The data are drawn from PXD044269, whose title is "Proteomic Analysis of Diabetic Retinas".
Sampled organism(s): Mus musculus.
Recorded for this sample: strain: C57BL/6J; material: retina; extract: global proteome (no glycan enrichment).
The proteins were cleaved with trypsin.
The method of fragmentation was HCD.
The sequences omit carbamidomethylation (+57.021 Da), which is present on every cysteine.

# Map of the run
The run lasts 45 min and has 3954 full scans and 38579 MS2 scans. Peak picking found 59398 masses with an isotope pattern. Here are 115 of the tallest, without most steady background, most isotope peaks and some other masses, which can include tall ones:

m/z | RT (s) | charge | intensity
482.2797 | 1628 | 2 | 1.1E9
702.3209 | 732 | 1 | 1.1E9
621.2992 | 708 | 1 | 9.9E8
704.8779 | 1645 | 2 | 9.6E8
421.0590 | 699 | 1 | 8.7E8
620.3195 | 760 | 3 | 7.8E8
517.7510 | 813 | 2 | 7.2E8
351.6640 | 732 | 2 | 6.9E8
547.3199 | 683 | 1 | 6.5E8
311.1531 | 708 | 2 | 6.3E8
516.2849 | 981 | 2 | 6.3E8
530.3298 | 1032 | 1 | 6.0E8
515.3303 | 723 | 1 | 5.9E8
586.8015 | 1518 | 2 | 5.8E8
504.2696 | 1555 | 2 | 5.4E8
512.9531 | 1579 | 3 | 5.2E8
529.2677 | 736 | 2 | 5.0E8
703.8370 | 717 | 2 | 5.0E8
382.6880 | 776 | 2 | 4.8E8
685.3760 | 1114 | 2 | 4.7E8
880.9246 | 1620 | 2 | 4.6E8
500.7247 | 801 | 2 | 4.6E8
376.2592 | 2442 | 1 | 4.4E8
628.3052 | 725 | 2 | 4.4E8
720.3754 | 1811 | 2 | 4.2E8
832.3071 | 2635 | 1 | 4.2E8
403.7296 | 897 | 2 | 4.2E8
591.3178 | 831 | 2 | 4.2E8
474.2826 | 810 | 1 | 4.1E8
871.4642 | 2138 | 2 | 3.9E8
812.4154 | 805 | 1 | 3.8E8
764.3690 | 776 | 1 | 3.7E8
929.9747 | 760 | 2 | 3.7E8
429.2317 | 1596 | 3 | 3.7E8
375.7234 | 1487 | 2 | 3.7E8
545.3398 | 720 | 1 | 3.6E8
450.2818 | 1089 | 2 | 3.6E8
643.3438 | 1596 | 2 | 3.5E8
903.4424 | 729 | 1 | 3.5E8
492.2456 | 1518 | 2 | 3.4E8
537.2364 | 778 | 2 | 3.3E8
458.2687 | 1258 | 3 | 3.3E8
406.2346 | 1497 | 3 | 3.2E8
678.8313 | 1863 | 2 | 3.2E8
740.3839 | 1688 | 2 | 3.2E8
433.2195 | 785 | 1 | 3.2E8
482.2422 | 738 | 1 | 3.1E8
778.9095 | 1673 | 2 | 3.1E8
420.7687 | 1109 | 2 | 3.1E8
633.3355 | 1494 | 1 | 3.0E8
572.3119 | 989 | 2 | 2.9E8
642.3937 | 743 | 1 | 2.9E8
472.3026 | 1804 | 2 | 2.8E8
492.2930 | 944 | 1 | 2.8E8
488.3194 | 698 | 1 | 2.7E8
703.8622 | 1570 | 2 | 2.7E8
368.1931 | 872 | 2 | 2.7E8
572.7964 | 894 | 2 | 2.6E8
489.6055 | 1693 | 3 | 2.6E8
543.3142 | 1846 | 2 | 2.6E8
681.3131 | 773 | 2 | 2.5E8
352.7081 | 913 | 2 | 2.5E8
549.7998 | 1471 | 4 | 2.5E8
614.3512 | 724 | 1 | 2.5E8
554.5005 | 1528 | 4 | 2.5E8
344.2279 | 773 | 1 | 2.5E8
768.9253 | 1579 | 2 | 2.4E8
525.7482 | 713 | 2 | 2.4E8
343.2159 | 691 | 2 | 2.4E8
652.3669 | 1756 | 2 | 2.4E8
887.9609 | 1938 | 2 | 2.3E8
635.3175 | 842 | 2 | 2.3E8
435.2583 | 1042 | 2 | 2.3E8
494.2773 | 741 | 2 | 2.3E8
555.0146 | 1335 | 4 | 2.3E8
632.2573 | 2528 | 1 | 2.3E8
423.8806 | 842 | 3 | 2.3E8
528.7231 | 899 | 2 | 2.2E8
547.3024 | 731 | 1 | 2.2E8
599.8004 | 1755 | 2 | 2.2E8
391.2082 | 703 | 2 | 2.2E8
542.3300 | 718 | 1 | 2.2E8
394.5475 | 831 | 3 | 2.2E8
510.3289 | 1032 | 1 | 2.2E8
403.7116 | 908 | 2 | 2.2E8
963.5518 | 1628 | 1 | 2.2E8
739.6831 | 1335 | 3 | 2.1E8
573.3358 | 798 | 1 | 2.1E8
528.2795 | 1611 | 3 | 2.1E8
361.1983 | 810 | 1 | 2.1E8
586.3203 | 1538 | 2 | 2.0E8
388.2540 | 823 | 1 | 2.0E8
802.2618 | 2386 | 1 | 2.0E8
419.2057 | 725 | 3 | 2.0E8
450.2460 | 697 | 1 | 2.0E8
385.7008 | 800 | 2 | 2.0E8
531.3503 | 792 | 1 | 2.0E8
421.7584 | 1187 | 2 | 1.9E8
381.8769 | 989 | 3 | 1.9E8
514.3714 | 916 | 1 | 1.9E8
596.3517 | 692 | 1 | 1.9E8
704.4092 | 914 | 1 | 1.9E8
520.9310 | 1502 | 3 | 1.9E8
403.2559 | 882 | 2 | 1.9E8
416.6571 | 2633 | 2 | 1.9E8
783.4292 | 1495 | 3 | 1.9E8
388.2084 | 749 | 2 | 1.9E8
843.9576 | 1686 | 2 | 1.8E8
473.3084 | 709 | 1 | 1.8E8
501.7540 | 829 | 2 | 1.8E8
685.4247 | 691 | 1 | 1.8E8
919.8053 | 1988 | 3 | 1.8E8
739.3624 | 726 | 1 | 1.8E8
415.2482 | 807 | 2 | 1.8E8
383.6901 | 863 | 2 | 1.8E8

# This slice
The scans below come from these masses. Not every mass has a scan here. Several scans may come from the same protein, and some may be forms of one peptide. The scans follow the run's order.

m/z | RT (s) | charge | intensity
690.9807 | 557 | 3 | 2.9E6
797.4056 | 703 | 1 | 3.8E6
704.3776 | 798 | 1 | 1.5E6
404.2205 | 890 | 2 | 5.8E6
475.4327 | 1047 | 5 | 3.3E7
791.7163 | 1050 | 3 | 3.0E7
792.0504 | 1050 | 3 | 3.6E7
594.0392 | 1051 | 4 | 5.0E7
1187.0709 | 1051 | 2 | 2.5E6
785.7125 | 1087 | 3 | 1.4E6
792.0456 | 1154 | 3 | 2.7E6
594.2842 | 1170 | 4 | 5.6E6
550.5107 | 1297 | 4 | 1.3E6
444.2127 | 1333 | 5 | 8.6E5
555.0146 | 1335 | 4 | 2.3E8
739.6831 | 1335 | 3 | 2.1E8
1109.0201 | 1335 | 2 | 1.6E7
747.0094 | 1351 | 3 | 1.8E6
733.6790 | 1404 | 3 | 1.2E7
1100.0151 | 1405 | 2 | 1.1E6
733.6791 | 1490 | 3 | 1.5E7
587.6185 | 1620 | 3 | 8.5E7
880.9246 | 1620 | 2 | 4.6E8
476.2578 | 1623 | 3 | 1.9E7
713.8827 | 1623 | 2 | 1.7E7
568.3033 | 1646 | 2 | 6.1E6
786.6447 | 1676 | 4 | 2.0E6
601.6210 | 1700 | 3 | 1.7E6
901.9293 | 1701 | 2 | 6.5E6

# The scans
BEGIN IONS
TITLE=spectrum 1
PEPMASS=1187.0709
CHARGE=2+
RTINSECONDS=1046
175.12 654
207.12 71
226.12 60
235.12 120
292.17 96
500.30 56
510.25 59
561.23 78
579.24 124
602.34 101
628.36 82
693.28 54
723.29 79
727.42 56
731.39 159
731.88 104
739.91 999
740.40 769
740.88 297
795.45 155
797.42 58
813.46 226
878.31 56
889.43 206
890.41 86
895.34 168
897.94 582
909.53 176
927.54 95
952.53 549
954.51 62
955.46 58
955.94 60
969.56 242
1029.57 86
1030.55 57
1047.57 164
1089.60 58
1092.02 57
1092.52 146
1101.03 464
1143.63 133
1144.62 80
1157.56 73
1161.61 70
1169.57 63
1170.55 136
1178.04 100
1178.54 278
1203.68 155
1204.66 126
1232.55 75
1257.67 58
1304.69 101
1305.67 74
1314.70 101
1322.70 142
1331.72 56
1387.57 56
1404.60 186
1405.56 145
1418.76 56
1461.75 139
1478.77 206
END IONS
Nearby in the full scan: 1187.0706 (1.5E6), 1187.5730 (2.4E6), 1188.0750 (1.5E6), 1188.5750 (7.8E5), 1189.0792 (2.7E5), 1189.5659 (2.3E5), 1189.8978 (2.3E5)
Ranking:
1. GDYKDNSDFGAPHPQVQSVRR [99%]
Fragment annotation:
y(13)(2+)	739.91
y(1)	175.12
y(16)(2+)	897.94
y(8)-NH3	952.53
y(19)(2+)	1101.03
parent-NH3(2+)	1178.54
y(8)	969.56
y(13)	1478.77
y(16)-NH3(2+)	889.43
b(13)	1404.60
b(8)	895.34
y(13)-NH3(2+)	731.39
y(10)	1203.68
y(19)-NH3(2+)	1092.52
y(13)-NH3	1461.75
b(5)	579.24
int. PH	235.12
y(12)-NH3	1314.70
y(10)(2+)	602.34
parent-H2O(2+)	1178.04
int. YK	292.17
y(5)-NH3	628.36
b(5)-H2O	561.23
int. PH-CO	207.12
int. PQ	226.12
y(9)-NH3	1089.60
y(17)(2+)	955.46
y(11)-NH3	1257.67
y(14)(2+)	797.42
y(19)-H2O(2+)	1092.02
b(8)-NH3	878.31
y(12)	1331.72
y(4)-NH3	500.30
b(13)-NH3	1387.57
y(6)-NH3	727.42
b(6)	693.28

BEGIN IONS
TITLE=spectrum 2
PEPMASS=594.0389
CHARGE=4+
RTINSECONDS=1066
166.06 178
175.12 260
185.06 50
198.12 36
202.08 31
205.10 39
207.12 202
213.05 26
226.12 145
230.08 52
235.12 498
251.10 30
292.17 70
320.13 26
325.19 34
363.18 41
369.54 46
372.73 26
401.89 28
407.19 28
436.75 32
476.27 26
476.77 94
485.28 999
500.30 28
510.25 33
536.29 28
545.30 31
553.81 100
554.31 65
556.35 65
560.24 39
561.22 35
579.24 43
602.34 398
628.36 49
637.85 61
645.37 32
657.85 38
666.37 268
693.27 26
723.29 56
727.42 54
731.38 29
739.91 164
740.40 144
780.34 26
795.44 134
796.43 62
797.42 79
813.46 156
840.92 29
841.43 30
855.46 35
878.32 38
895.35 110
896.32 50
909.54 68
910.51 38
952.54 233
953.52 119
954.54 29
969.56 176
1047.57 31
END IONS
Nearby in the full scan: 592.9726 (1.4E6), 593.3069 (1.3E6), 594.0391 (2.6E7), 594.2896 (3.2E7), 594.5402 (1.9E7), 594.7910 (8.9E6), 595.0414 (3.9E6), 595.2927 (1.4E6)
Same neutral mass as scan 1, in a different charge state and at about the same time. Shared peaks include that scan's b(5), b(8), y(1), y(8), y(10)(2+), y(13)(2+) and y(14)(2+).
Ranking:
1. GDYKDNSDFGAPHPQVQSVRR [99%]
Fragment annotation:
y(8)(2+)	485.28
int. PH	235.12
y(10)(2+)	602.34
y(12)(2+)	666.37
y(1)	175.12
y(8)-NH3	952.54
int. PH-CO	207.12
y(8)	969.56
y(13)(2+)	739.91
int. PQ	226.12
b(8)	895.35
y(9)(2+)	553.81
y(8)-NH3(2+)	476.77
y(14)(2+)	797.42
int. YK	292.17
y(11)(2+)	637.85
y(6)-NH3	727.42
int. DN	230.08
y(5)-NH3	628.36
y(9)(3+)	369.54
b(5)	579.24
int. HPQ	363.18
int. FG	205.10
y(12)-NH3(2+)	657.85
b(8)-NH3	878.32
int. PQ-CO	198.12
b(5)-H2O	561.22
int. PQV	325.19
y(7)(2+)	436.75
y(5)	645.37
y(9)-NH3(2+)	545.30
int. NS	202.08
y(15)(2+)	840.92
y(13)-NH3(2+)	731.38
y(10)(3+)	401.89
y(4)-NH3	500.30
y(6)(2+)	372.73
y(8)-H2O(2+)	476.27
int. DFG	320.13

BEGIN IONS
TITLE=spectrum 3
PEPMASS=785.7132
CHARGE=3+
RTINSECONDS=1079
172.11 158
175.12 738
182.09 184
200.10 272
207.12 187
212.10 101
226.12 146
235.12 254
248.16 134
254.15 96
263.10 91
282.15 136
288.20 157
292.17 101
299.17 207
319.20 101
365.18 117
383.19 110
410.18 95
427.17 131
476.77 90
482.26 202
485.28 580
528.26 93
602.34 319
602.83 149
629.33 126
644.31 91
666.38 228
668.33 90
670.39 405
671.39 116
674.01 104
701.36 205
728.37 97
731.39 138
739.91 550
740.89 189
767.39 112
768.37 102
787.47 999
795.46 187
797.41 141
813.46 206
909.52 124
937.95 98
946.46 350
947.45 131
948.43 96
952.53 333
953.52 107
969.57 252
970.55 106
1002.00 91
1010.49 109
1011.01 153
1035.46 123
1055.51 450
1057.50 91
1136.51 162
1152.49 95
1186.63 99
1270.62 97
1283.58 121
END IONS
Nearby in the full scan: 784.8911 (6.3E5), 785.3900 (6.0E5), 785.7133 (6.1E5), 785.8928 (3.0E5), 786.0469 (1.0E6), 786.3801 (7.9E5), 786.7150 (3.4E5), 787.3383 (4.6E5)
Ranking:
1. GDYKD[Dehydrated]NSDFGAPHPQVQSVRR [25%]
2. GDYKDNS[Dehydrated]DFGAPHPQVQSVRR [10%]
The fragments leave the site open.
Fragment annotation, assuming the first:
y(1)	175.12
y(8)(2+)	485.28
y(13)(2+)	739.91
y(17)(2+)	946.46
y(8)-NH3	952.53
y(10)(2+)	602.34
y(8)	969.57
y(12)(2+)	666.38
int. GAP	226.12
y(14)(2+)	797.41
y(13)-NH3(2+)	731.39
y(18)(2+)	1010.49
y(18)(3+)	674.01
y(10)-NH3	1186.63
y(17)-NH3(2+)	937.95
y(18)-NH3(2+)	1002.00
y(8)-NH3(2+)	476.77

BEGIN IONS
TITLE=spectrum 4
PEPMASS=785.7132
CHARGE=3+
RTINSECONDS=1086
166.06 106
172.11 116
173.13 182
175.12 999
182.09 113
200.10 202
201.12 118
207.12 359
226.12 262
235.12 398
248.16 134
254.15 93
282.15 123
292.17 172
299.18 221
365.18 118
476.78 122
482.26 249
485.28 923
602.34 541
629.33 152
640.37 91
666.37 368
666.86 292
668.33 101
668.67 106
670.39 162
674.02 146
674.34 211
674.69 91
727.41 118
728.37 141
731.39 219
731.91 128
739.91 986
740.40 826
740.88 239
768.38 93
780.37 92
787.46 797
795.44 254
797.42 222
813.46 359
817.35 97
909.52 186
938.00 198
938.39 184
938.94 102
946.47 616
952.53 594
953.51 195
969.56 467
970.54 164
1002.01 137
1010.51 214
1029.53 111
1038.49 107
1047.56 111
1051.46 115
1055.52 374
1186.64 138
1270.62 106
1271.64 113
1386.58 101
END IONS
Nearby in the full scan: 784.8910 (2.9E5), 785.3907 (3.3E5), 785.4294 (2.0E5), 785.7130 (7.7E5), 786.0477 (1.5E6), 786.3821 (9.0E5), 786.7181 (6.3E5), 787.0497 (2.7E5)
Ranking:
1. GDYKD[Dehydrated]NSDFGAPHPQVQSVRR [25%]
2. GDYKDNS[Dehydrated]DFGAPHPQVQSVRR [10%]
The fragments leave the site open.
Fragment annotation, assuming the first:
y(1)	175.12
y(13)(2+)	739.91
y(8)(2+)	485.28
y(17)(2+)	946.47
y(8)-NH3	952.53
y(10)(2+)	602.34
y(8)	969.56
int. PH	235.12
y(12)(2+)	666.37
int. PH-CO	207.12
int. KD[Dehydrated]	226.12
y(14)(2+)	797.42
y(13)-NH3(2+)	731.39
y(18)(2+)	1010.51
int. YK	292.17
y(19)(3+)	728.37
y(10)-NH3	1186.64
y(18)-NH3(2+)	1002.01
y(8)-NH3(2+)	476.78
b(13)	1386.58

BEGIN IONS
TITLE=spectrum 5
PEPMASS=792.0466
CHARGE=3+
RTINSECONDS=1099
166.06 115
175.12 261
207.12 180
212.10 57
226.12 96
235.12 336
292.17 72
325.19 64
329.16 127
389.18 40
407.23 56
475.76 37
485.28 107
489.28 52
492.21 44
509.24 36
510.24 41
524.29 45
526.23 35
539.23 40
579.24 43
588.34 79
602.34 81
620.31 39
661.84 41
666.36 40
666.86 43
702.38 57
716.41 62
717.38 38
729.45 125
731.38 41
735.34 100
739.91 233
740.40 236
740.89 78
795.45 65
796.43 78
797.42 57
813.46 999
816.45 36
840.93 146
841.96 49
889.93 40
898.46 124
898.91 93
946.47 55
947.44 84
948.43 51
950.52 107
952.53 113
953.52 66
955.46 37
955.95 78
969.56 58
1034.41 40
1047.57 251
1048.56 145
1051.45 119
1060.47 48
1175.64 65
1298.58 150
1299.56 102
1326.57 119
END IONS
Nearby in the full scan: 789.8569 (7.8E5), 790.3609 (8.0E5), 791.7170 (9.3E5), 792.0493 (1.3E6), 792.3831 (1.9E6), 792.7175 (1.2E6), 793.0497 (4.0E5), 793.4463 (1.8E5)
Relative to scan 1, this peptide measures about 0.99 Da heavier. Recurring here: scan 1's b(5), y(1), y(8), y(10)(2+), y(13)(2+) and y(14)(2+). Shifted by that mass, divided by the ion's charge: that scan's y(17)(2+) to 955.95.
Ranking:
1. GDYKDN[Deamidated]SDFGAPHPQVQSVRR [90%]
Fragment annotation:
y(1)	175.12
y(13)(2+)	739.91
y(15)(2+)	840.93
y(16)(2+)	898.46
y(8)-NH3	952.53
y(8)(2+)	485.28
int. GAP	226.12
y(17)-NH3(2+)	947.44
y(10)(2+)	602.34
y(17)(2+)	955.95
int. PQV	325.19
y(8)	969.56
y(14)(2+)	797.42
y(12)(2+) 13C	666.86
b(5)	579.24
y(13)-NH3(2+)	731.38
y(12)(2+)	666.36
y(16)-NH3(2+)	889.93

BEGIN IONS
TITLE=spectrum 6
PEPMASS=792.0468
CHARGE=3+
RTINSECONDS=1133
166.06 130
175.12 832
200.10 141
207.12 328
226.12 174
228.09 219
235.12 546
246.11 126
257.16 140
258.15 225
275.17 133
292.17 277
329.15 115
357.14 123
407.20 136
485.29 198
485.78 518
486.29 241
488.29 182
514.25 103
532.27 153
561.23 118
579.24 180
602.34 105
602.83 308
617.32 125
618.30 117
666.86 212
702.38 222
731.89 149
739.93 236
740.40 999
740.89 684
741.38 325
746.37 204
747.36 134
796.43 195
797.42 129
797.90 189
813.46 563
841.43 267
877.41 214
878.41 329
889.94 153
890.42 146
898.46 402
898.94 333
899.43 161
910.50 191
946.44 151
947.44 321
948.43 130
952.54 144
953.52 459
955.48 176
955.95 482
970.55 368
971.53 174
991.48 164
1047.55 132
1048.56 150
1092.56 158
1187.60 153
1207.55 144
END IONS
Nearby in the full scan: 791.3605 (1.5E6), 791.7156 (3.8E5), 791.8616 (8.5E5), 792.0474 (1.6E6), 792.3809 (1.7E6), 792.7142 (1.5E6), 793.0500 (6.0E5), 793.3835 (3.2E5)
Same precursor as scan 5. A modification may sit on another residue here, which would move the fragments between the two sites. Shared peaks include scan 5's b(5), y(1), y(16)(2+) and y(17)(2+).
Ranking:
1. GDYKDNSDFGAPHPQVQ[Deamidated]SVRR [55%]
2. GDYKDNSDFGAPHPQ[Deamidated]VQSVRR [30%]
The fragments leave the site open.
Fragment annotation, assuming the first:
y(13)(2+)	740.40
y(1)	175.12
y(8)(2+)	485.78
y(17)(2+)	955.95
y(8)-NH3	953.52
y(16)(2+)	898.46
y(8)	970.55
y(17)-NH3(2+)	947.44
y(10)(2+)	602.83
y(15)(2+)	841.43
y(12)(2+)	666.86
y(14)(2+)	797.90
b(5)	579.24
int. GAP	226.12
y(16)-NH3(2+)	889.94
y(13)-NH3(2+)	731.89
y(8)-H2O	952.54
int. DYK	407.20
b(5)-H2O	561.23

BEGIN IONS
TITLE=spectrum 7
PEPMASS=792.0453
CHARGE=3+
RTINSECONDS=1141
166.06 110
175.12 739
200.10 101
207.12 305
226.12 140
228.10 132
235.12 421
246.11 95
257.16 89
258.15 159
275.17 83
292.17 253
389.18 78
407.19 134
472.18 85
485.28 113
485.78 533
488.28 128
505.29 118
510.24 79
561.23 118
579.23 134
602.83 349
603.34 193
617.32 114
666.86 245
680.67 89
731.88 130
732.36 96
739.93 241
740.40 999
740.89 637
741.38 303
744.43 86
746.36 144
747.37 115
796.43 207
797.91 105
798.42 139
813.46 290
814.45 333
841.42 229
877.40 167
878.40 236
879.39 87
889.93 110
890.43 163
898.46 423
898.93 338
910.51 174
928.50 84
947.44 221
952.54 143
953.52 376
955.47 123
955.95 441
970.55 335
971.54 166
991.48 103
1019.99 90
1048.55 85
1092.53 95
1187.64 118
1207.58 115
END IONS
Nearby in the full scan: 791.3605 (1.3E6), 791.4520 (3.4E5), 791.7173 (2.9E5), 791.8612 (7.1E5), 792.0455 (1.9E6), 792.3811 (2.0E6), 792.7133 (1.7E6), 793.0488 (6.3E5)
The same precursor as scan 5. A modification may sit on another residue here, which would move the fragments between the two sites. Shared peaks include scan 5's b(5), y(1), y(16)(2+) and y(17)(2+).
Ranking:
1. GDYKDNSDFGAPHPQVQ[Deamidated]SVRR [55%]
2. GDYKDNSDFGAPHPQ[Deamidated]VQSVRR [35%]
The fragments leave the site open.
Fragment annotation, assuming the first:
y(13)(2+)	740.40
y(1)	175.12
y(8)(2+)	485.78
y(17)(2+)	955.95
y(16)(2+)	898.46
int. PH	235.12
y(8)-NH3	953.52
y(10)(2+)	602.83
y(8)	970.55
int. PH-CO	207.12
int. YK	292.17
y(12)(2+)	666.86
y(15)(2+)	841.42
y(17)-NH3(2+)	947.44
y(16)-NH3(2+) 13C	890.43
y(8)-H2O	952.54
int. PQ	226.12
b(5)	579.23
int. DYK	407.19
y(13)-NH3(2+)	731.88
b(5)-H2O	561.23
y(10)-NH3	1187.64
y(16)-NH3(2+)	889.93
y(14)(2+)	797.91
y(19)-H2O(2+)	1092.53
y(18)(2+)	1019.99

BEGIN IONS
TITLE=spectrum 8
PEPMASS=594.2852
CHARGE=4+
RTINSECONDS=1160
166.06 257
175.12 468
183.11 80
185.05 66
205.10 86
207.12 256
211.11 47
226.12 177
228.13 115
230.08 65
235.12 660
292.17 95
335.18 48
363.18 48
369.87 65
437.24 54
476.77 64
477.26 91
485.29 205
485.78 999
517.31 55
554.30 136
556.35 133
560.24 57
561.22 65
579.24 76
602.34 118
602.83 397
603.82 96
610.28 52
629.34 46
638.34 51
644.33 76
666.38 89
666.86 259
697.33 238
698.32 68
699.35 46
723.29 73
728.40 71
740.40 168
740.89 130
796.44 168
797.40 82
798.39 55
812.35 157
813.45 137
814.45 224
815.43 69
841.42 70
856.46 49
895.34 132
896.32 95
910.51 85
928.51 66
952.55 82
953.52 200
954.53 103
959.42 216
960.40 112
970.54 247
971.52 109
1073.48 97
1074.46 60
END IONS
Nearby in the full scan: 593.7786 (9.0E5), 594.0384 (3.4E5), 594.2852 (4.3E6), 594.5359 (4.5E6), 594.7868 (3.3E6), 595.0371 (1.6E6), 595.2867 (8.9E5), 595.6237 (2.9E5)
Relative to scan 1, this peptide measures about 0.98 Da heavier. Recurring here: scan 1's b(5), b(8) and y(1). Moved by the same mass, divided by the ion's charge: scan 1's y(8) to 970.54, y(10)(2+) to 602.83, y(13)(2+) to 740.40.
Ranking:
1. GDYKDNSDFGAPHPQVQ[Deamidated]SVRR [80%]
2. GDYKDNSDFGAPHPQ[Deamidated]VQSVRR [15%]
The fragments leave the site open.
Fragment annotation, assuming the first:
y(8)(2+)	485.78
int. PH	235.12
y(1)	175.12
y(10)(2+)	602.83
y(12)(2+)	666.86
int. PH-CO	207.12
y(8)	970.54
y(8)-NH3	953.52
int. PQ	226.12
y(13)(2+)	740.40
y(9)(2+)	554.30
b(8)	895.34
int. QV	228.13
int. YK	292.17
y(8)-NH3(2+)	477.26
int. FG	205.10
y(8)-H2O	952.55
b(5)	579.24
y(6)-NH3	728.40
y(15)(2+)	841.42
y(9)(3+)	369.87
int. DN	230.08
b(5)-H2O	561.22
y(8)-H2O(2+)	476.77
y(4)	517.31
y(7)(2+)	437.24
y(11)(2+)	638.34
y(7)-NH3	856.46
int. HPQ	363.18
y(5)-NH3	629.34

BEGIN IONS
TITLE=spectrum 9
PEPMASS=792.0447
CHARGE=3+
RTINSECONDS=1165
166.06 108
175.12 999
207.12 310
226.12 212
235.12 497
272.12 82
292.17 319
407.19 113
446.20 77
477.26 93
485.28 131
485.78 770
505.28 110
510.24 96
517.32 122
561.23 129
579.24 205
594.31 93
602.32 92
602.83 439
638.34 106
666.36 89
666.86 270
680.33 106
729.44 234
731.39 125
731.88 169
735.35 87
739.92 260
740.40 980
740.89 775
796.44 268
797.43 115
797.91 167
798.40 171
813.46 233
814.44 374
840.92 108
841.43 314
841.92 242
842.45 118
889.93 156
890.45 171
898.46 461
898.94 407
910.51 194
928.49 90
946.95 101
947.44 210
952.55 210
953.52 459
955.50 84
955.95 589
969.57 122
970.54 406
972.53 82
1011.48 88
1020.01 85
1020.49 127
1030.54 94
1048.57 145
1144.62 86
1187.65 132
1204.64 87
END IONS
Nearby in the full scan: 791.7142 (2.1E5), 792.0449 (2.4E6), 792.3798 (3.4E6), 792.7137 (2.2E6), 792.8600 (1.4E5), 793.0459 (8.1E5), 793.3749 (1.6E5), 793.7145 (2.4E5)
The same precursor as scan 5. A modification may sit on another residue here, which would move the fragments between the two sites. Shared peaks include that scan's b(5), y(1), y(16)(2+) and y(17)(2+).
Ranking:
1. GDYKDNSDFGAPHPQVQ[Deamidated]SVRR [70%]
2. GDYKDNSDFGAPHPQ[Deamidated]VQSVRR [30%]
The fragments leave the site open.
Fragment annotation, assuming the first:
y(1)	175.12
y(13)(2+)	740.40
y(8)(2+)	485.78
y(17)(2+)	955.95
int. PH	235.12
y(16)(2+)	898.46
y(8)-NH3	953.52
y(10)(2+)	602.83
y(8)	970.54
int. YK	292.17
y(15)(2+)	841.43
int. PH-CO	207.12
y(12)(2+)	666.86
int. PQ	226.12
y(17)-NH3(2+)	947.44
b(5)	579.24
y(13)-NH3(2+)	731.88
y(14)(2+)	797.91
y(16)-NH3(2+)	889.93
y(10)-NH3	1187.65
b(5)-H2O	561.23
y(13)-H2O(2+)	731.39
y(4)	517.32
int. DYK	407.19
y(11)(2+)	638.34
y(17)-H2O(2+)	946.95
y(8)-NH3(2+)	477.26
y(10)-NH3(2+)	594.31
y(18)-NH3(2+)	1011.48
y(10)	1204.64
y(18)(2+)	1020.01
b(4)-H2O	446.20

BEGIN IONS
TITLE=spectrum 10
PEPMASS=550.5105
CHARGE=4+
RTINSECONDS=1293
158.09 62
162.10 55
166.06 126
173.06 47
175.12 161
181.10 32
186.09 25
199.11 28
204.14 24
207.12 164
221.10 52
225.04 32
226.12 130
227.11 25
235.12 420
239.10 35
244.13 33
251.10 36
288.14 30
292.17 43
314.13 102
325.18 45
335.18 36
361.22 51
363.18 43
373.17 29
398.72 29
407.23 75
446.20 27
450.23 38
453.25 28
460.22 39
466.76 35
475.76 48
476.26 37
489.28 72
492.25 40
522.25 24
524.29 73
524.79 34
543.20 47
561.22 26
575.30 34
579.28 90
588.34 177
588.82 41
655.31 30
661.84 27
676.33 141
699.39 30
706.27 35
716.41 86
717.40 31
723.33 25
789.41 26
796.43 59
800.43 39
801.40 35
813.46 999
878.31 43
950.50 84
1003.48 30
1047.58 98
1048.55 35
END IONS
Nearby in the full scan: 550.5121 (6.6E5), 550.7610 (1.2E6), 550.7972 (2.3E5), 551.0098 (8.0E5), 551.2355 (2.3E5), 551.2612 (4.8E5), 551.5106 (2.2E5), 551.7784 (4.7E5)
Ranking:
1. GDYKD[Dehydrated]NSDFGAPHPQVQSVR [35%]
2. GDYKDNSD[Dehydrated]FGAPHPQVQSVR [20%]
3. GD[Dehydrated]YKDNSDFGAPHPQVQSVR [15%]
4. GDYKDNS[Dehydrated]DFGAPHPQVQSVR [5%]
The fragments leave the site open.
Fragment annotation, assuming the first:
y(7)	813.46
int. PH	235.12
y(5)	588.34
int. PH-CO	207.12
y(1)	175.12
y(18)(3+)	676.33
int. KD[Dehydrated]	226.12
y(9)	1047.58
y(16)(3+)	579.28
y(6)	716.41
y(8)	950.50
y(7)(2+)	407.23
y(9)(2+)	524.29
y(4)	489.28
y(1)-NH3	158.09
y(7)-NH3	796.43
y(3)	361.22
y(8)(2+)	475.76
b(2)	173.06
int. YK	292.17
int. HPQ	363.18
y(8)-H2O(2+)	466.76
y(6)-NH3	699.39
y(7)-NH3(2+)	398.72
b(4)-H2O	446.20
b(5)	561.22

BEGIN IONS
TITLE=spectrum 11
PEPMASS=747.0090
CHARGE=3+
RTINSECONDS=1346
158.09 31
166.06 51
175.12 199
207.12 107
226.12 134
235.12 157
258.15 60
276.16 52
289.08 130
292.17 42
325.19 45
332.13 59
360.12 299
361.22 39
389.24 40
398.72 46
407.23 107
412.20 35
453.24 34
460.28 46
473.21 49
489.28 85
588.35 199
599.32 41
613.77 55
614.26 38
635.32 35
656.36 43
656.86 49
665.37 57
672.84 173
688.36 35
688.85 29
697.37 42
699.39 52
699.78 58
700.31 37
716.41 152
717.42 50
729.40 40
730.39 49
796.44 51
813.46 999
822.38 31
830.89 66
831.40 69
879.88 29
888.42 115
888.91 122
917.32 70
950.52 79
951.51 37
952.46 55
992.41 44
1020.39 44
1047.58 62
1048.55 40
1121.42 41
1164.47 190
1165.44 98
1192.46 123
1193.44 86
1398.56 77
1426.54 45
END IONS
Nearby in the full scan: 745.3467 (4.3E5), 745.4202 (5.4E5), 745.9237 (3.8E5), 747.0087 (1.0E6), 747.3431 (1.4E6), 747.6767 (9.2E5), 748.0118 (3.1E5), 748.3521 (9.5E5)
Against scan 1, the neutral mass is about 134.12 Da lighter. The peaks in common include scan 1's y(1). Moved by the same mass, divided by the ion's charge: scan 1's y(16)(2+) to 830.89 (y(15)(2+) here), y(17)(2+) to 888.42 (y(16)(2+) here).
Ranking:
1. GDYKDNSDFGAPHPQVQSVR with a sodium ion in place of a proton (+21.982 Da); the site is not settled [90%]
Fragment annotation:
y(7)	813.46
y(1)	175.12
y(5)	588.35
a(11)	1164.47
int. PH	235.12
y(6)	716.41
int. PQ	226.12
b(11)	1192.46
y(16)(2+)	888.42
y(7)(2+)	407.23
int. PH-CO	207.12
y(4)	489.28
y(8)	950.52
b(8)	917.32
y(15)(2+)	830.89
y(9)	1047.58
y(17)(2+)	952.46
y(6)-NH3	699.39
y(7)-NH3	796.44
y(7)-NH3(2+)	398.72
int. PQV	325.19
b(13)	1426.54
int. YK	292.17
b(10)	1121.42
y(3)	361.22
int. PQVQ	453.24
y(15)-NH3(2+)	822.38
y(1)-NH3	158.09
y(16)-NH3(2+)	879.88

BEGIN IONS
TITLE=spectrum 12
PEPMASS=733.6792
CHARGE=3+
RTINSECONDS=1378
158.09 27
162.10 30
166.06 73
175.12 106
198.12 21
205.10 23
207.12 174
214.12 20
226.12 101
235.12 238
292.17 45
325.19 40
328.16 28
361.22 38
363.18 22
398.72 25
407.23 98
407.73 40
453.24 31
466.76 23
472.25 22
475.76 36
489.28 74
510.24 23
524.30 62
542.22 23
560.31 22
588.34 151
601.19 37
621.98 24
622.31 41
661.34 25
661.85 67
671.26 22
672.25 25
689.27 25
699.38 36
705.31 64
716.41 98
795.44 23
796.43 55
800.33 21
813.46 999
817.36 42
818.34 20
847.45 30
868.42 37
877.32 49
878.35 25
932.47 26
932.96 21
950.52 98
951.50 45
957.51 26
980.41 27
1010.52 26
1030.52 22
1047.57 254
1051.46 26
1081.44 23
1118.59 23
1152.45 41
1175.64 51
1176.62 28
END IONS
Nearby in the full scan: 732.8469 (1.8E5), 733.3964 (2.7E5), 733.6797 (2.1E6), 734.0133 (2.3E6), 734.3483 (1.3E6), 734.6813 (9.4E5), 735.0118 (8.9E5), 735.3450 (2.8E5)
Ranking:
1. GDYKD[Dehydrated]NSDFGAPHPQVQSVR [35%]
2. GDYKDNSD[Dehydrated]FGAPHPQVQSVR [35%]
3. GDYKDNS[Dehydrated]DFGAPHPQVQSVR [15%]
The fragments leave the site open.
Fragment annotation, assuming the first:
y(7)	813.46
y(9)	1047.57
int. PH	235.12
int. PH-CO	207.12
y(5)	588.34
y(1)	175.12
int. KD[Dehydrated]	226.12
y(8)	950.52
y(6)	716.41
y(7)(2+)	407.23
y(4)	489.28
y(12)(2+)	661.85
y(9)(2+)	524.30
y(7)-NH3	796.43
y(11)	1175.64
b(8)	877.32
int. YK	292.17
b(11)	1152.45
int. PQV	325.19
y(3)	361.22
y(16)(2+)	868.42
y(8)(2+)	475.76
y(6)-NH3	699.38
int. PQVQ	453.24
y(1)-NH3	158.09
y(17)(2+)	932.47
y(7)-NH3(2+)	398.72
y(17)(3+)	621.98
int. FG	205.10
y(10)	1118.59
y(8)-H2O(2+)	466.76
b(10)	1081.44
y(7)-H2O	795.44
y(4)-NH3	472.25
int. HPQ	363.18
int. KD[Dehydrated]-CO	198.12

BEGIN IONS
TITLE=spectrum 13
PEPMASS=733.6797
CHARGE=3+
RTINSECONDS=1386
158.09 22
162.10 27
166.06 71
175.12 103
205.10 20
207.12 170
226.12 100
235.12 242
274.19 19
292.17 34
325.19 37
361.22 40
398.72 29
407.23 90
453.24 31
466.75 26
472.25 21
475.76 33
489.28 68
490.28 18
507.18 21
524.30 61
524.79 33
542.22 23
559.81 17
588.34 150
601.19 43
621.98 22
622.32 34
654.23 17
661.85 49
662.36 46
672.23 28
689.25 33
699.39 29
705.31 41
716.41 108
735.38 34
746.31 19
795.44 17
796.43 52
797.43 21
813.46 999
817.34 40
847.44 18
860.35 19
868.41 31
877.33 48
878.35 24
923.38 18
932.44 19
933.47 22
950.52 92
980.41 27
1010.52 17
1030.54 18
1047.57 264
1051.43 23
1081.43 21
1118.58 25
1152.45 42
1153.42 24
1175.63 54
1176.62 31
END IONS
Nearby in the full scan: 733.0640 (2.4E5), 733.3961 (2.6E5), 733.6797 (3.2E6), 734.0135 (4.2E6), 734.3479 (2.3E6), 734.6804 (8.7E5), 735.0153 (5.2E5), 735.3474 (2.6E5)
Ranking:
1. GDYKD[Dehydrated]NSDFGAPHPQVQSVR [35%]
2. GDYKDNSD[Dehydrated]FGAPHPQVQSVR [35%]
3. GDYKDNS[Dehydrated]DFGAPHPQVQSVR [15%]
The fragments leave the site open.
Fragment annotation, assuming the first:
y(7)	813.46
y(9)	1047.57
int. PH	235.12
int. PH-CO	207.12
y(5)	588.34
y(6)	716.41
y(1)	175.12
int. KD[Dehydrated]	226.12
y(8)	950.52
y(7)(2+)	407.23
y(4)	489.28
y(9)(2+)	524.30
y(11)	1175.63
y(7)-NH3	796.43
y(12)(2+)	661.85
b(8)	877.33
b(11)	1152.45
y(3)	361.22
int. PQV	325.19
int. YK	292.17
y(8)(2+)	475.76
y(16)(2+)	868.41
int. PQVQ	453.24
y(6)-NH3	699.39
y(7)-NH3(2+)	398.72
y(8)-H2O(2+)	466.75
y(1)-NH3	158.09
y(8)-NH3	933.47
y(17)(3+)	621.98
y(4)-NH3	472.25
b(10)	1081.43
int. FG	205.10
y(17)(2+)	932.44
y(2)	274.19
y(9)-NH3	1030.54
y(7)-H2O	795.44
y(10)(2+)	559.81

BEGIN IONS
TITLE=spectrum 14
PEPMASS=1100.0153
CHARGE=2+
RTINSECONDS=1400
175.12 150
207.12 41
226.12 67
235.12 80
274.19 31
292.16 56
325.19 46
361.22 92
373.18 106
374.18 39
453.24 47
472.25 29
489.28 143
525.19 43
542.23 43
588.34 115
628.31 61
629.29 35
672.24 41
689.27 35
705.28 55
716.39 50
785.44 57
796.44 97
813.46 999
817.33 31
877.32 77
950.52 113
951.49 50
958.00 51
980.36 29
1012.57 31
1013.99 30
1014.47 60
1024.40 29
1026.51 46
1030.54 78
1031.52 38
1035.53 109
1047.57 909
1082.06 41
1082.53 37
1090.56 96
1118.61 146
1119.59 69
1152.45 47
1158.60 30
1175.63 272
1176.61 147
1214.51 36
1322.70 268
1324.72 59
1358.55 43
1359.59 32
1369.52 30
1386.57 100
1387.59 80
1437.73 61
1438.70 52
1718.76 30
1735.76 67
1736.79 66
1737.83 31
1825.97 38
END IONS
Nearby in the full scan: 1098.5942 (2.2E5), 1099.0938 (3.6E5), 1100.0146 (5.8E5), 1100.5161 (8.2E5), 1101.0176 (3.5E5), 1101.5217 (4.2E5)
Ranking:
1. GDYKD[Dehydrated]NSDFGAPHPQVQSVR [45%]
2. GDYKDNS[Dehydrated]DFGAPHPQVQSVR [15%]
3. GD[Dehydrated]YKDNSDFGAPHPQVQSVR [15%]
The fragments leave the site open.
Fragment annotation, assuming the first:
y(7)	813.46
y(9)	1047.57
y(11)	1175.63
y(12)	1322.70
y(1)	175.12
y(10)	1118.61
y(4)	489.28
y(5)	588.34
y(8)	950.52
int. FGAP	373.18
b(13)	1386.57
y(7)-NH3	796.44
y(3)	361.22
int. PH	235.12
y(9)-NH3	1030.54
b(8)	877.32
int. KD[Dehydrated]	226.12
y(13)	1437.73
int. YK	292.16
y(6)	716.39
int. PQVQ	453.24
b(11)	1152.45
int. PQV	325.19
int. PH-CO	207.12
y(2)	274.19
y(16)-NH3	1718.76
y(18)(2+)	1013.99
b(13)-NH3	1369.52
y(11)-NH3	1158.60
y(4)-NH3	472.25
b(9)	1024.40

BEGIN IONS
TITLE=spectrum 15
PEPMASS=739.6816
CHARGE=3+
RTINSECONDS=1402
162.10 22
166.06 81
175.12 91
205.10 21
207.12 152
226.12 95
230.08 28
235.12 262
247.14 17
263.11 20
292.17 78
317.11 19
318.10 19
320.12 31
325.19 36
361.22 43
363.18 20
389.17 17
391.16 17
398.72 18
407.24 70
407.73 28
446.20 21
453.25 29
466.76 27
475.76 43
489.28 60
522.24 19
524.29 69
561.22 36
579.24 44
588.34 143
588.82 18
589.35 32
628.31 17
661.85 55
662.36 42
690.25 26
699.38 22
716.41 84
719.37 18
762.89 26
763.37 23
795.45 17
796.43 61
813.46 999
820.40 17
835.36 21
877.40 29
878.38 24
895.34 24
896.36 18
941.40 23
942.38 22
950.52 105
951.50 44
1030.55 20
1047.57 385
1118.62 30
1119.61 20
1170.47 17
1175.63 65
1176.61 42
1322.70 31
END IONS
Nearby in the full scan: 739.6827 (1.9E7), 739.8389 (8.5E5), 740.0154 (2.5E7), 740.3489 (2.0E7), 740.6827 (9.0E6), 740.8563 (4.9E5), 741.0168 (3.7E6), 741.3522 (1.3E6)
Compared with scan 11, this peptide measures about 21.98 Da lighter. Shared peaks include scan 11's y(3), y(4), y(5), y(6), y(7), y(7)(2+), y(8) and y(9). Moved by the same mass: scan 11's b(8) to 895.34, b(11) to 1170.47.
Ranking:
1. GDYKDNSDFGAPHPQVQSVR [99%]
Fragment annotation:
y(7)	813.46
y(9)	1047.57
int. PH	235.12
int. PH-CO	207.12
y(5)	588.34
y(8)	950.52
int. PQ	226.12
y(1)	175.12
y(6)	716.41
int. YK	292.17
y(7)(2+)	407.24
y(9)(2+)	524.29
y(11)	1175.63
y(7)-NH3	796.43
y(4)	489.28
y(12)(2+)	661.85
b(5)	579.24
y(3)	361.22
y(8)(2+)	475.76
int. PQV	325.19
b(5)-H2O	561.22
y(12)	1322.70
int. DFG	320.12
y(10)	1118.62
y(16)(2+)	877.40
int. PQVQ	453.25
int. DN	230.08
y(8)-H2O(2+)	466.76
y(14)(2+)	762.89
b(8)	895.34
y(6)-NH3	699.38
int. FG	205.10
b(4)-H2O	446.20
int. HPQ	363.18
y(9)-NH3	1030.55
int. DNS	317.11
y(7)-NH3(2+)	398.72
y(13)(2+)	719.37
b(11)	1170.47
int. DFGA	391.16
y(7)-H2O	795.45

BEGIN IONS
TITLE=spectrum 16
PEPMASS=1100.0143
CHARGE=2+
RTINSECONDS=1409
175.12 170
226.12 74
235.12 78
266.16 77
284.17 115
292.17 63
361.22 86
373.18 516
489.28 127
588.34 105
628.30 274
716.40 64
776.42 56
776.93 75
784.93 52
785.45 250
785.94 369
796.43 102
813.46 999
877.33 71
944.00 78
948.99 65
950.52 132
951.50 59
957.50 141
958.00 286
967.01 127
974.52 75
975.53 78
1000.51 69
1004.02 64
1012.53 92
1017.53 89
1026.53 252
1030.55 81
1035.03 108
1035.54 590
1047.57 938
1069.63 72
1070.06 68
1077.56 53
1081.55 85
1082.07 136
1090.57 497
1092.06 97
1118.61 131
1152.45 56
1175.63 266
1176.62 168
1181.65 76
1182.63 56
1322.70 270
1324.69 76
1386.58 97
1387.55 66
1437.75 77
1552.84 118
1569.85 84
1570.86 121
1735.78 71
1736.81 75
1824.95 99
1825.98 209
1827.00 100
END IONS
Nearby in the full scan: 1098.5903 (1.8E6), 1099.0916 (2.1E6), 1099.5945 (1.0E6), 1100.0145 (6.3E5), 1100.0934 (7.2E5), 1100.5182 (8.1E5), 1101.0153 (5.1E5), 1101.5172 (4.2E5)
Ranking:
1. GD[Dehydrated]YKDNSDFGAPHPQVQSVR [45%]
2. GDYKD[Dehydrated]NSDFGAPHPQVQSVR [15%]
3. GDYKDNSD[Dehydrated]FGAPHPQVQSVR [15%]
4. GDYKDNS[Dehydrated]DFGAPHPQVQSVR [5%]
The fragments leave the site open.
Fragment annotation, assuming the first:
y(7)	813.46
y(9)	1047.57
y(12)	1322.70
y(11)	1175.63
y(1)	175.12
y(8)	950.52
y(10)	1118.61
y(4)	489.28
y(5)	588.34
y(7)-NH3	796.43
b(13)	1386.58
y(3)	361.22
y(9)-NH3	1030.55
y(13)	1437.75
y(16)-NH3	1736.81
int. GAP	226.12
b(8)	877.33
y(6)	716.40
b(11)	1152.45

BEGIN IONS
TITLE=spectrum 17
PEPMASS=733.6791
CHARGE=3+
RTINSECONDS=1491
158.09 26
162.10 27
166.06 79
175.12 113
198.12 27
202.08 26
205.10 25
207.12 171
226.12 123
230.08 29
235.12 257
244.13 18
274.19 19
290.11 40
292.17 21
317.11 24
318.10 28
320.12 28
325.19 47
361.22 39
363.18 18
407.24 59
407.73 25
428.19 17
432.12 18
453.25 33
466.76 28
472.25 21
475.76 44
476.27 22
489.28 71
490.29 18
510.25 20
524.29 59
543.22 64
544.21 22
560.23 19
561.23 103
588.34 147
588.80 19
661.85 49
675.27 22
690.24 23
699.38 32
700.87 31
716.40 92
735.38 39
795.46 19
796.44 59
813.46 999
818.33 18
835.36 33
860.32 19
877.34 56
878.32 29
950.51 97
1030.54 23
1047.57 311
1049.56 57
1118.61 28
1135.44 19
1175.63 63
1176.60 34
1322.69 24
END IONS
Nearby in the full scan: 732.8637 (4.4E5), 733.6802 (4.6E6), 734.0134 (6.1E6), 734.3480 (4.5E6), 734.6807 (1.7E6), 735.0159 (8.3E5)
Relative to scan 15, this peptide measures about 18.01 Da lighter. Recurring here: scan 15's y(8), y(8)(2+), y(9), y(9)(2+), y(10), y(11), y(12) and y(12)(2+). Moved by the same mass: that scan's b(5) to 561.23, b(8) to 877.34.
Ranking:
1. GD[Dehydrated]YKDNSDFGAPHPQVQSVR [65%]
2. GDYKD[Dehydrated]NSDFGAPHPQVQSVR [25%]
The fragments leave the site open.
Fragment annotation, assuming the first:
y(7)	813.46
y(9)	1047.57
int. PH	235.12
int. PH-CO	207.12
y(5)	588.34
int. PQ	226.12
y(1)	175.12
b(5)	561.23
y(8)	950.51
y(6)	716.40
y(4)	489.28
b(5)-H2O	543.22
y(11)	1175.63
y(7)-NH3	796.44
y(9)(2+)	524.29
y(7)(2+)	407.24
b(8)	877.34
y(12)(2+)	661.85
int. PQV	325.19
y(8)(2+)	475.76
a(3)	290.11
y(3)	361.22
int. PQVQ	453.25
y(6)-NH3	699.38
int. DN	230.08
int. DFG	320.12
b(3)	318.10
y(10)	1118.61
y(8)-H2O(2+)	466.76
int. PQ-CO	198.12
int. NS	202.08
y(1)-NH3	158.09
int. FG	205.10
int. DNS	317.11
y(12)	1322.69
y(9)-NH3	1030.54
b(6)	675.27
b(5)-NH3	544.21
y(4)-NH3	472.25
b(11)-NH3	1135.44
y(7)-H2O	795.46
y(2)	274.19
b(8)-NH3	860.32
int. KD	244.13
int. HPQ	363.18
b(4)-H2O	428.19

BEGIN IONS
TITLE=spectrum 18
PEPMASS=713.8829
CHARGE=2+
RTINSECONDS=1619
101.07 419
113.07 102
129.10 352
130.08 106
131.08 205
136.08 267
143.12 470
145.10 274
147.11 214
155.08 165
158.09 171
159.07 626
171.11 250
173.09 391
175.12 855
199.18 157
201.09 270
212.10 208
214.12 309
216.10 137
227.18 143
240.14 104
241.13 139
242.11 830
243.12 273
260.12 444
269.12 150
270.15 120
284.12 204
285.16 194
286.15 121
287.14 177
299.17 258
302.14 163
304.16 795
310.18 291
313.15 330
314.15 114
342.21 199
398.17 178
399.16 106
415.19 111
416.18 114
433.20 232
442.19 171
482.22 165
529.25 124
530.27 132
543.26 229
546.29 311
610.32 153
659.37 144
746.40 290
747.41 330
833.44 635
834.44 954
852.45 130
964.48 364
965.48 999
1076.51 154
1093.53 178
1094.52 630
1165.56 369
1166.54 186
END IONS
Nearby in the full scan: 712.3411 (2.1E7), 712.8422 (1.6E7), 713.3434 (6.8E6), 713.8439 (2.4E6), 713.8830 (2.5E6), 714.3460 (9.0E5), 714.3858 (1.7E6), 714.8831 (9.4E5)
Ranking:
1. GLQYLLEKGDYK [99%]
Fragment annotation:
y(7)-H2O	834.44
a(2)	143.12
imm Q	101.07
y(1)-H2O	129.10
y(2)	310.18
imm Y	136.08
b(3)	299.17
b(2)	171.11
y(1)	147.11
y(4)	482.22
y(5)	610.32
y(7)	852.45
y(1)-NH3	130.08
Another precursor seems to contribute: TGTAEMSSILEER [z=2] - b(2) 159.07, y(1) 175.12, b(3) 260.12, y(2) 304.16, y(3) 433.20, y(4) 546.29, y(5) 659.37, y(6) 746.40, y(7) 833.44, y(8) 964.48

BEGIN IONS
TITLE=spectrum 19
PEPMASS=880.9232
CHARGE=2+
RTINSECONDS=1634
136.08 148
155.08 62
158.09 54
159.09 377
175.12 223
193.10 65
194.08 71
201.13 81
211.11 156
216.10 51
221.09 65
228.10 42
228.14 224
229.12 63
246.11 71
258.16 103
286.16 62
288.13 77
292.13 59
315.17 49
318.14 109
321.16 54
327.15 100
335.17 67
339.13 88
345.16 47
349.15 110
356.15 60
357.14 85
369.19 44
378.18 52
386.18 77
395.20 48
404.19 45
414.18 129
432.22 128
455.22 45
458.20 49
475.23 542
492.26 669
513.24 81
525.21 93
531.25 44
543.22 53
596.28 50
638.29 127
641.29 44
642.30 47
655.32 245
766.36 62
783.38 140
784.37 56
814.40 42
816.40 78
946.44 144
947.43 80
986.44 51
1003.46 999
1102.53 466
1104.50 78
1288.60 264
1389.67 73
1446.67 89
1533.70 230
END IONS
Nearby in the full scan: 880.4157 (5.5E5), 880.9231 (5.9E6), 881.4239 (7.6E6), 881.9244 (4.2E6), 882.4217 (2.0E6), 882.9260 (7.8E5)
Ranking:
1. VQSGTWVGYQYPGYR [99%]
Fragment annotation:
y(8)	1003.46
y(4)	492.26
y(4)-NH3	475.23
y(9)	1102.53
imm W	159.09
y(10)	1288.60
y(5)	655.32
y(13)	1533.70
b(2)	228.14
y(1)	175.12
b(2)-NH3	211.11
imm Y	136.08
y(7)	946.44
y(6)	783.38
y(5)-NH3	638.29
int. GYQ	349.15
int. YPG	318.14
int. WV-CO	258.16
y(12)	1446.67
int. TW	288.13
y(11)	1389.67
int. SGT	246.11
int. GY-CO	193.10
int. GY	221.09
y(6)-NH3	766.36
int. PG	155.08
int. WV	286.16
int. YQ	292.13
y(1)-NH3	158.09
y(2)-NH3	321.16
y(3)-NH3	378.18
y(8)-NH3	986.44
int. QS	216.10
b(3)	315.17
y(3)	395.20
b(6)-NH3	642.30
b(5)-H2O	455.22
int. SGT-H2O	228.10

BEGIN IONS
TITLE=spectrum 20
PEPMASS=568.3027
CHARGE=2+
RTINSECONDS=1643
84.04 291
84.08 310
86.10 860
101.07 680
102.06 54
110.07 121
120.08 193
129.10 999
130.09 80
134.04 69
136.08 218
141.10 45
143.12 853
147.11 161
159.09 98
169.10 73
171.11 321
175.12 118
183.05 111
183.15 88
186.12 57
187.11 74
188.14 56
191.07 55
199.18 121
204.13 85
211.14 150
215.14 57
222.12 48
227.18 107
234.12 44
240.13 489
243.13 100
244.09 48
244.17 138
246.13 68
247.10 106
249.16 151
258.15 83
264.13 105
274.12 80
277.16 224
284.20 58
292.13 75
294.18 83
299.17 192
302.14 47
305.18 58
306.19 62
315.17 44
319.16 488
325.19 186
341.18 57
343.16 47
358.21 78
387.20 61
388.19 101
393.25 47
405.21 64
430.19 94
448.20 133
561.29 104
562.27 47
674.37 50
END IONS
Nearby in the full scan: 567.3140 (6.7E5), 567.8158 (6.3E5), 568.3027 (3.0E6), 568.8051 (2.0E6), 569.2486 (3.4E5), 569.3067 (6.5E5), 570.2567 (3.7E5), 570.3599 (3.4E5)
Relative to scan 18, this peptide measures about 291.16 Da lighter. Shared peaks include that scan's b(2) and b(3). Shifted by that mass: that scan's y(4) to 191.07 (y(2) here), y(5) to 319.16 (y(3) here), y(7) to 561.29 (y(5) here).
Ranking:
1. GLQYLLEKGD [99%]
Fragment annotation:
imm L/I	86.10
a(2)	143.12
imm Q	101.07
y(3)	319.16
b(2)	171.11
imm K-NH3	84.08
imm E-H2O	84.04
imm Y	136.08
b(3)	299.17
y(4)	448.20
y(5)	561.29
y(4)-H2O	430.19
y(1)	134.04
int. LQY	405.21
y(2)	191.07
imm E	102.06
y(6)	674.37
y(3)-NH3	302.14
int. EKG	315.17

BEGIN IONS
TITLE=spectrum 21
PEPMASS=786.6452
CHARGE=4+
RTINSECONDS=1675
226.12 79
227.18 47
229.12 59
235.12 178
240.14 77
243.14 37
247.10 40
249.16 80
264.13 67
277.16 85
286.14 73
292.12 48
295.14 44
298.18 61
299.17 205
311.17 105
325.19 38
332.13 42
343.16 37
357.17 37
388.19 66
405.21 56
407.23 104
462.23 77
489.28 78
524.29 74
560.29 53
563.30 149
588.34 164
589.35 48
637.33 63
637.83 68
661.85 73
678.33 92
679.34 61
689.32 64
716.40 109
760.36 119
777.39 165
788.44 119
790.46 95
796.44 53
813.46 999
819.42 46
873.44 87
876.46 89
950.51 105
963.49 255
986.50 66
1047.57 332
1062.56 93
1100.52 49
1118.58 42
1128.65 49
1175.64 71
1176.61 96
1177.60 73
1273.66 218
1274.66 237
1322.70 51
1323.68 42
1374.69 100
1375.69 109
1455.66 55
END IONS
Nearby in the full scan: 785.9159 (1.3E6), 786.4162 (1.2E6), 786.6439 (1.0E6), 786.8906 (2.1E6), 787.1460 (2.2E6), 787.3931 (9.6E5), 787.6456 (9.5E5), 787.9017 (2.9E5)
Ranking:
1. GLQYLLEKGDYKDNSD[Dehydrated]FGAPHPQVQSVR [20%]
2. GLQYLLEKGDYKDNS[Dehydrated]DFGAPHPQVQSVR [10%]
The fragments leave the site open.
Fragment annotation, assuming the first:
y(7)	813.46
y(9)	1047.57
b(3)	299.17
y(5)	588.34
y(6)	716.40
y(8)	950.51
y(7)(2+)	407.23
int. GAP	226.12
y(4)	489.28
b(4)	462.23
y(9)(2+)	524.29
y(12)(2+)	661.85
y(11)	1175.64
int. LQY	405.21
y(7)-NH3	796.44
y(12)	1322.70
b(14)(2+)	819.42
int. PQV	325.19

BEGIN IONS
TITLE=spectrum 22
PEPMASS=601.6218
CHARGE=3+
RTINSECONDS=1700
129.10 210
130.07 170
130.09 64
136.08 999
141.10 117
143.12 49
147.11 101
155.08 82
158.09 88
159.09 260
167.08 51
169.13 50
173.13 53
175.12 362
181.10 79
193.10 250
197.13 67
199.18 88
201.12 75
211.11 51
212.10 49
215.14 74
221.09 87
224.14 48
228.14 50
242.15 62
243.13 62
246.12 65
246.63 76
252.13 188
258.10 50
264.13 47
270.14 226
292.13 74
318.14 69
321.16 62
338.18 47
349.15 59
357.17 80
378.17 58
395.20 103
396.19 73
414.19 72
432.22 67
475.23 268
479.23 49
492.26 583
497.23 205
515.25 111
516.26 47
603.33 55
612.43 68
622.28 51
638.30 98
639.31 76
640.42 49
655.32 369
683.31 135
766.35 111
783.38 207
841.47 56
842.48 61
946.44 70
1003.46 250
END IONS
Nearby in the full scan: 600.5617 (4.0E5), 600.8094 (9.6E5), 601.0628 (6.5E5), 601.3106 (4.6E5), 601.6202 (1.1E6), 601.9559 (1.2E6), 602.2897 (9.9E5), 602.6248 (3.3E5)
Relative to scan 19, the neutral mass is about 42.01 Da heavier. Recurring here: scan 19's y(1), y(3), y(4), y(5), y(6), y(7) and y(8). Shifted by that mass: scan 19's b(2) to 270.14, b(3) to 357.17.
Ranking:
1. [Acetyl]-VQSGTWVGYQYPGYR [85%]
Fragment annotation:
imm Y	136.08
y(4)	492.26
y(5)	655.32
y(1)	175.12
y(4)-NH3	475.23
imm W	159.09
y(8)	1003.46
int. GY-CO	193.10
b(2)	270.14
y(6)	783.38
b(5)-H2O	497.23
b(2)-H2O	252.13
b(6)-H2O	683.31
b(5)	515.25
y(6)-NH3	766.35
y(3)	395.20
y(5)-NH3	638.30
y(1)-NH3	158.09
int. GY	221.09
int. PG	155.08
b(3)	357.17
y(4)(2+)	246.63
int. YQ	292.13
b(4)-H2O	396.19
y(7)	946.44
int. YPG	318.14
y(2)-NH3	321.16
a(2)	242.15
int. GYQ	349.15
y(3)-NH3	378.17
y(2)	338.18
int. YQ-CO	264.13

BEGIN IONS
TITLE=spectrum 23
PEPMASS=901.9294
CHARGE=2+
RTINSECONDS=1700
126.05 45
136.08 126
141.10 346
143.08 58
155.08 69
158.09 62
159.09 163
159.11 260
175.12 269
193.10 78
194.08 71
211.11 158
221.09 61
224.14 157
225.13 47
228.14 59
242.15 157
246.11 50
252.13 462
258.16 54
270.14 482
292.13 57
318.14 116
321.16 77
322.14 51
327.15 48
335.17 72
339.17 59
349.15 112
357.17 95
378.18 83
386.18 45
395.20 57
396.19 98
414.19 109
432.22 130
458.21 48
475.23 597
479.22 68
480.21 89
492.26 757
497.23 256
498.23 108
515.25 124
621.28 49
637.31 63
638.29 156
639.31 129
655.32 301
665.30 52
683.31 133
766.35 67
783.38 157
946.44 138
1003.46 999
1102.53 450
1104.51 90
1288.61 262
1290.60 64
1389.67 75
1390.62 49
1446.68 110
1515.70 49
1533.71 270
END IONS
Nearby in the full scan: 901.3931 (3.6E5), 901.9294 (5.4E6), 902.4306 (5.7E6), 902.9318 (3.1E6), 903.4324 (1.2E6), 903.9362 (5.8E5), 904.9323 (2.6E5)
The same neutral mass as scan 22, in a different charge state and at about the same time. Shared peaks include scan 22's b(5), y(1), y(3), y(4), y(5), y(6), y(7) and y(8).
Ranking:
1. [Acetyl]-VQSGTWVGYQYPGYR [85%]
Fragment annotation:
y(8)	1003.46
y(4)	492.26
y(4)-NH3	475.23
b(2)	270.14
b(2)-H2O	252.13
y(9)	1102.53
y(5)	655.32
y(13)	1533.71
y(1)	175.12
y(10)	1288.61
b(5)-H2O	497.23
imm W	159.09
a(2)	242.15
y(6)	783.38
y(5)-NH3	638.29
y(7)	946.44
b(6)-H2O	683.31
imm Y	136.08
b(5)	515.25
int. YPG	318.14
int. GYQ	349.15
y(12)	1446.68
b(4)-H2O	396.19
b(3)	357.17
y(3)-NH3	378.18
int. GY-CO	193.10
y(2)-NH3	321.16
int. PG	155.08
y(6)-NH3	766.35
y(1)-NH3	158.09
int. GY	221.09
b(3)-H2O	339.17
int. YQ	292.13
y(3)	395.20
int. SGT	246.11
y(13)-H2O	1515.70

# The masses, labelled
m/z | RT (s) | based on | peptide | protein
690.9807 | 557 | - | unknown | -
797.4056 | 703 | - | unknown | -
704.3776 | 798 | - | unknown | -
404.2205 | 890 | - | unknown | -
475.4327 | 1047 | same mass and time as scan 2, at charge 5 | GDYKDNSDFGAPHPQVQSVRR | Crybb2
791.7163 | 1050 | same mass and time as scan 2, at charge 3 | GDYKDNSDFGAPHPQVQSVRR | Crybb2
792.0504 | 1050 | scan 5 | GDYKDN[Deamidated]SDFGAPHPQVQSVRR | Crybb2
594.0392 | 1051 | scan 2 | GDYKDNSDFGAPHPQVQSVRR | Crybb2
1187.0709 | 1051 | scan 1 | GDYKDNSDFGAPHPQVQSVRR | Crybb2
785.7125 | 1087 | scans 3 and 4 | GDYKD[Dehydrated]NSDFGAPHPQVQSVRR (only a guess) | Crybb2, if the peptide is right
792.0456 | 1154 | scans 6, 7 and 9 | GDYKDNSDFGAPHPQVQ[Deamidated]SVRR (site uncertain) | Crybb2
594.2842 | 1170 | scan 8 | GDYKDNSDFGAPHPQVQ[Deamidated]SVRR (site uncertain) | Crybb2
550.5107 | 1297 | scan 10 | GDYKD[Dehydrated]NSDFGAPHPQVQSVR (only a guess) | Crybb2, if the peptide is right
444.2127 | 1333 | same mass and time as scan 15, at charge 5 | GDYKDNSDFGAPHPQVQSVR | Crybb2
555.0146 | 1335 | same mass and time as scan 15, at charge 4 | GDYKDNSDFGAPHPQVQSVR | Crybb2
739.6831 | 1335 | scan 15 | GDYKDNSDFGAPHPQVQSVR | Crybb2
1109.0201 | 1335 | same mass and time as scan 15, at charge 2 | GDYKDNSDFGAPHPQVQSVR | Crybb2
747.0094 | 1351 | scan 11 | GDYKDNSDFGAPHPQVQSVR and a sodium ion in place of a proton (+21.982 Da), position not fixed by the fragments | Crybb2
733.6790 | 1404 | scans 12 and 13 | GDYKD[Dehydrated]NSDFGAPHPQVQSVR (site uncertain) | Crybb2
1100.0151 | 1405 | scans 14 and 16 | GD[Dehydrated]YKDNSDFGAPHPQVQSVR (site uncertain) | Crybb2
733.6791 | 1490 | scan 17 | GD[Dehydrated]YKDNSDFGAPHPQVQSVR (site uncertain) | Crybb2
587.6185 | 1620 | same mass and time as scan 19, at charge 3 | VQSGTWVGYQYPGYR | Crybb2
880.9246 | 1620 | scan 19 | VQSGTWVGYQYPGYR | Crybb2
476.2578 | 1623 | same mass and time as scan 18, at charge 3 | GLQYLLEKGDYK | Crybb2
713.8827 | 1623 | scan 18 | GLQYLLEKGDYK | Crybb2
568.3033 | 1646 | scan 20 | GLQYLLEKGD | Crybb2
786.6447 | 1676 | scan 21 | GLQYLLEKGDYKDNSD[Dehydrated]FGAPHPQVQSVR (only a guess) | Crybb2, if the peptide is right
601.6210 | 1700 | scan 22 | [Acetyl]-VQSGTWVGYQYPGYR | Crybb2
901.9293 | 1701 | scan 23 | [Acetyl]-VQSGTWVGYQYPGYR | Crybb2

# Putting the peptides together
- Scans 1, 2, 5, 6, 7, 8, 9, 11, 12, 13, 15, 16, 17, 18, 19, 20, 22 and 23: 5 peptides of Beta-crystallin B2 (Crybb2, P62696). These scans cover residues 146-189 of its 205 residues. Scans 3, 4, 10, 14 and 21 may belong here too.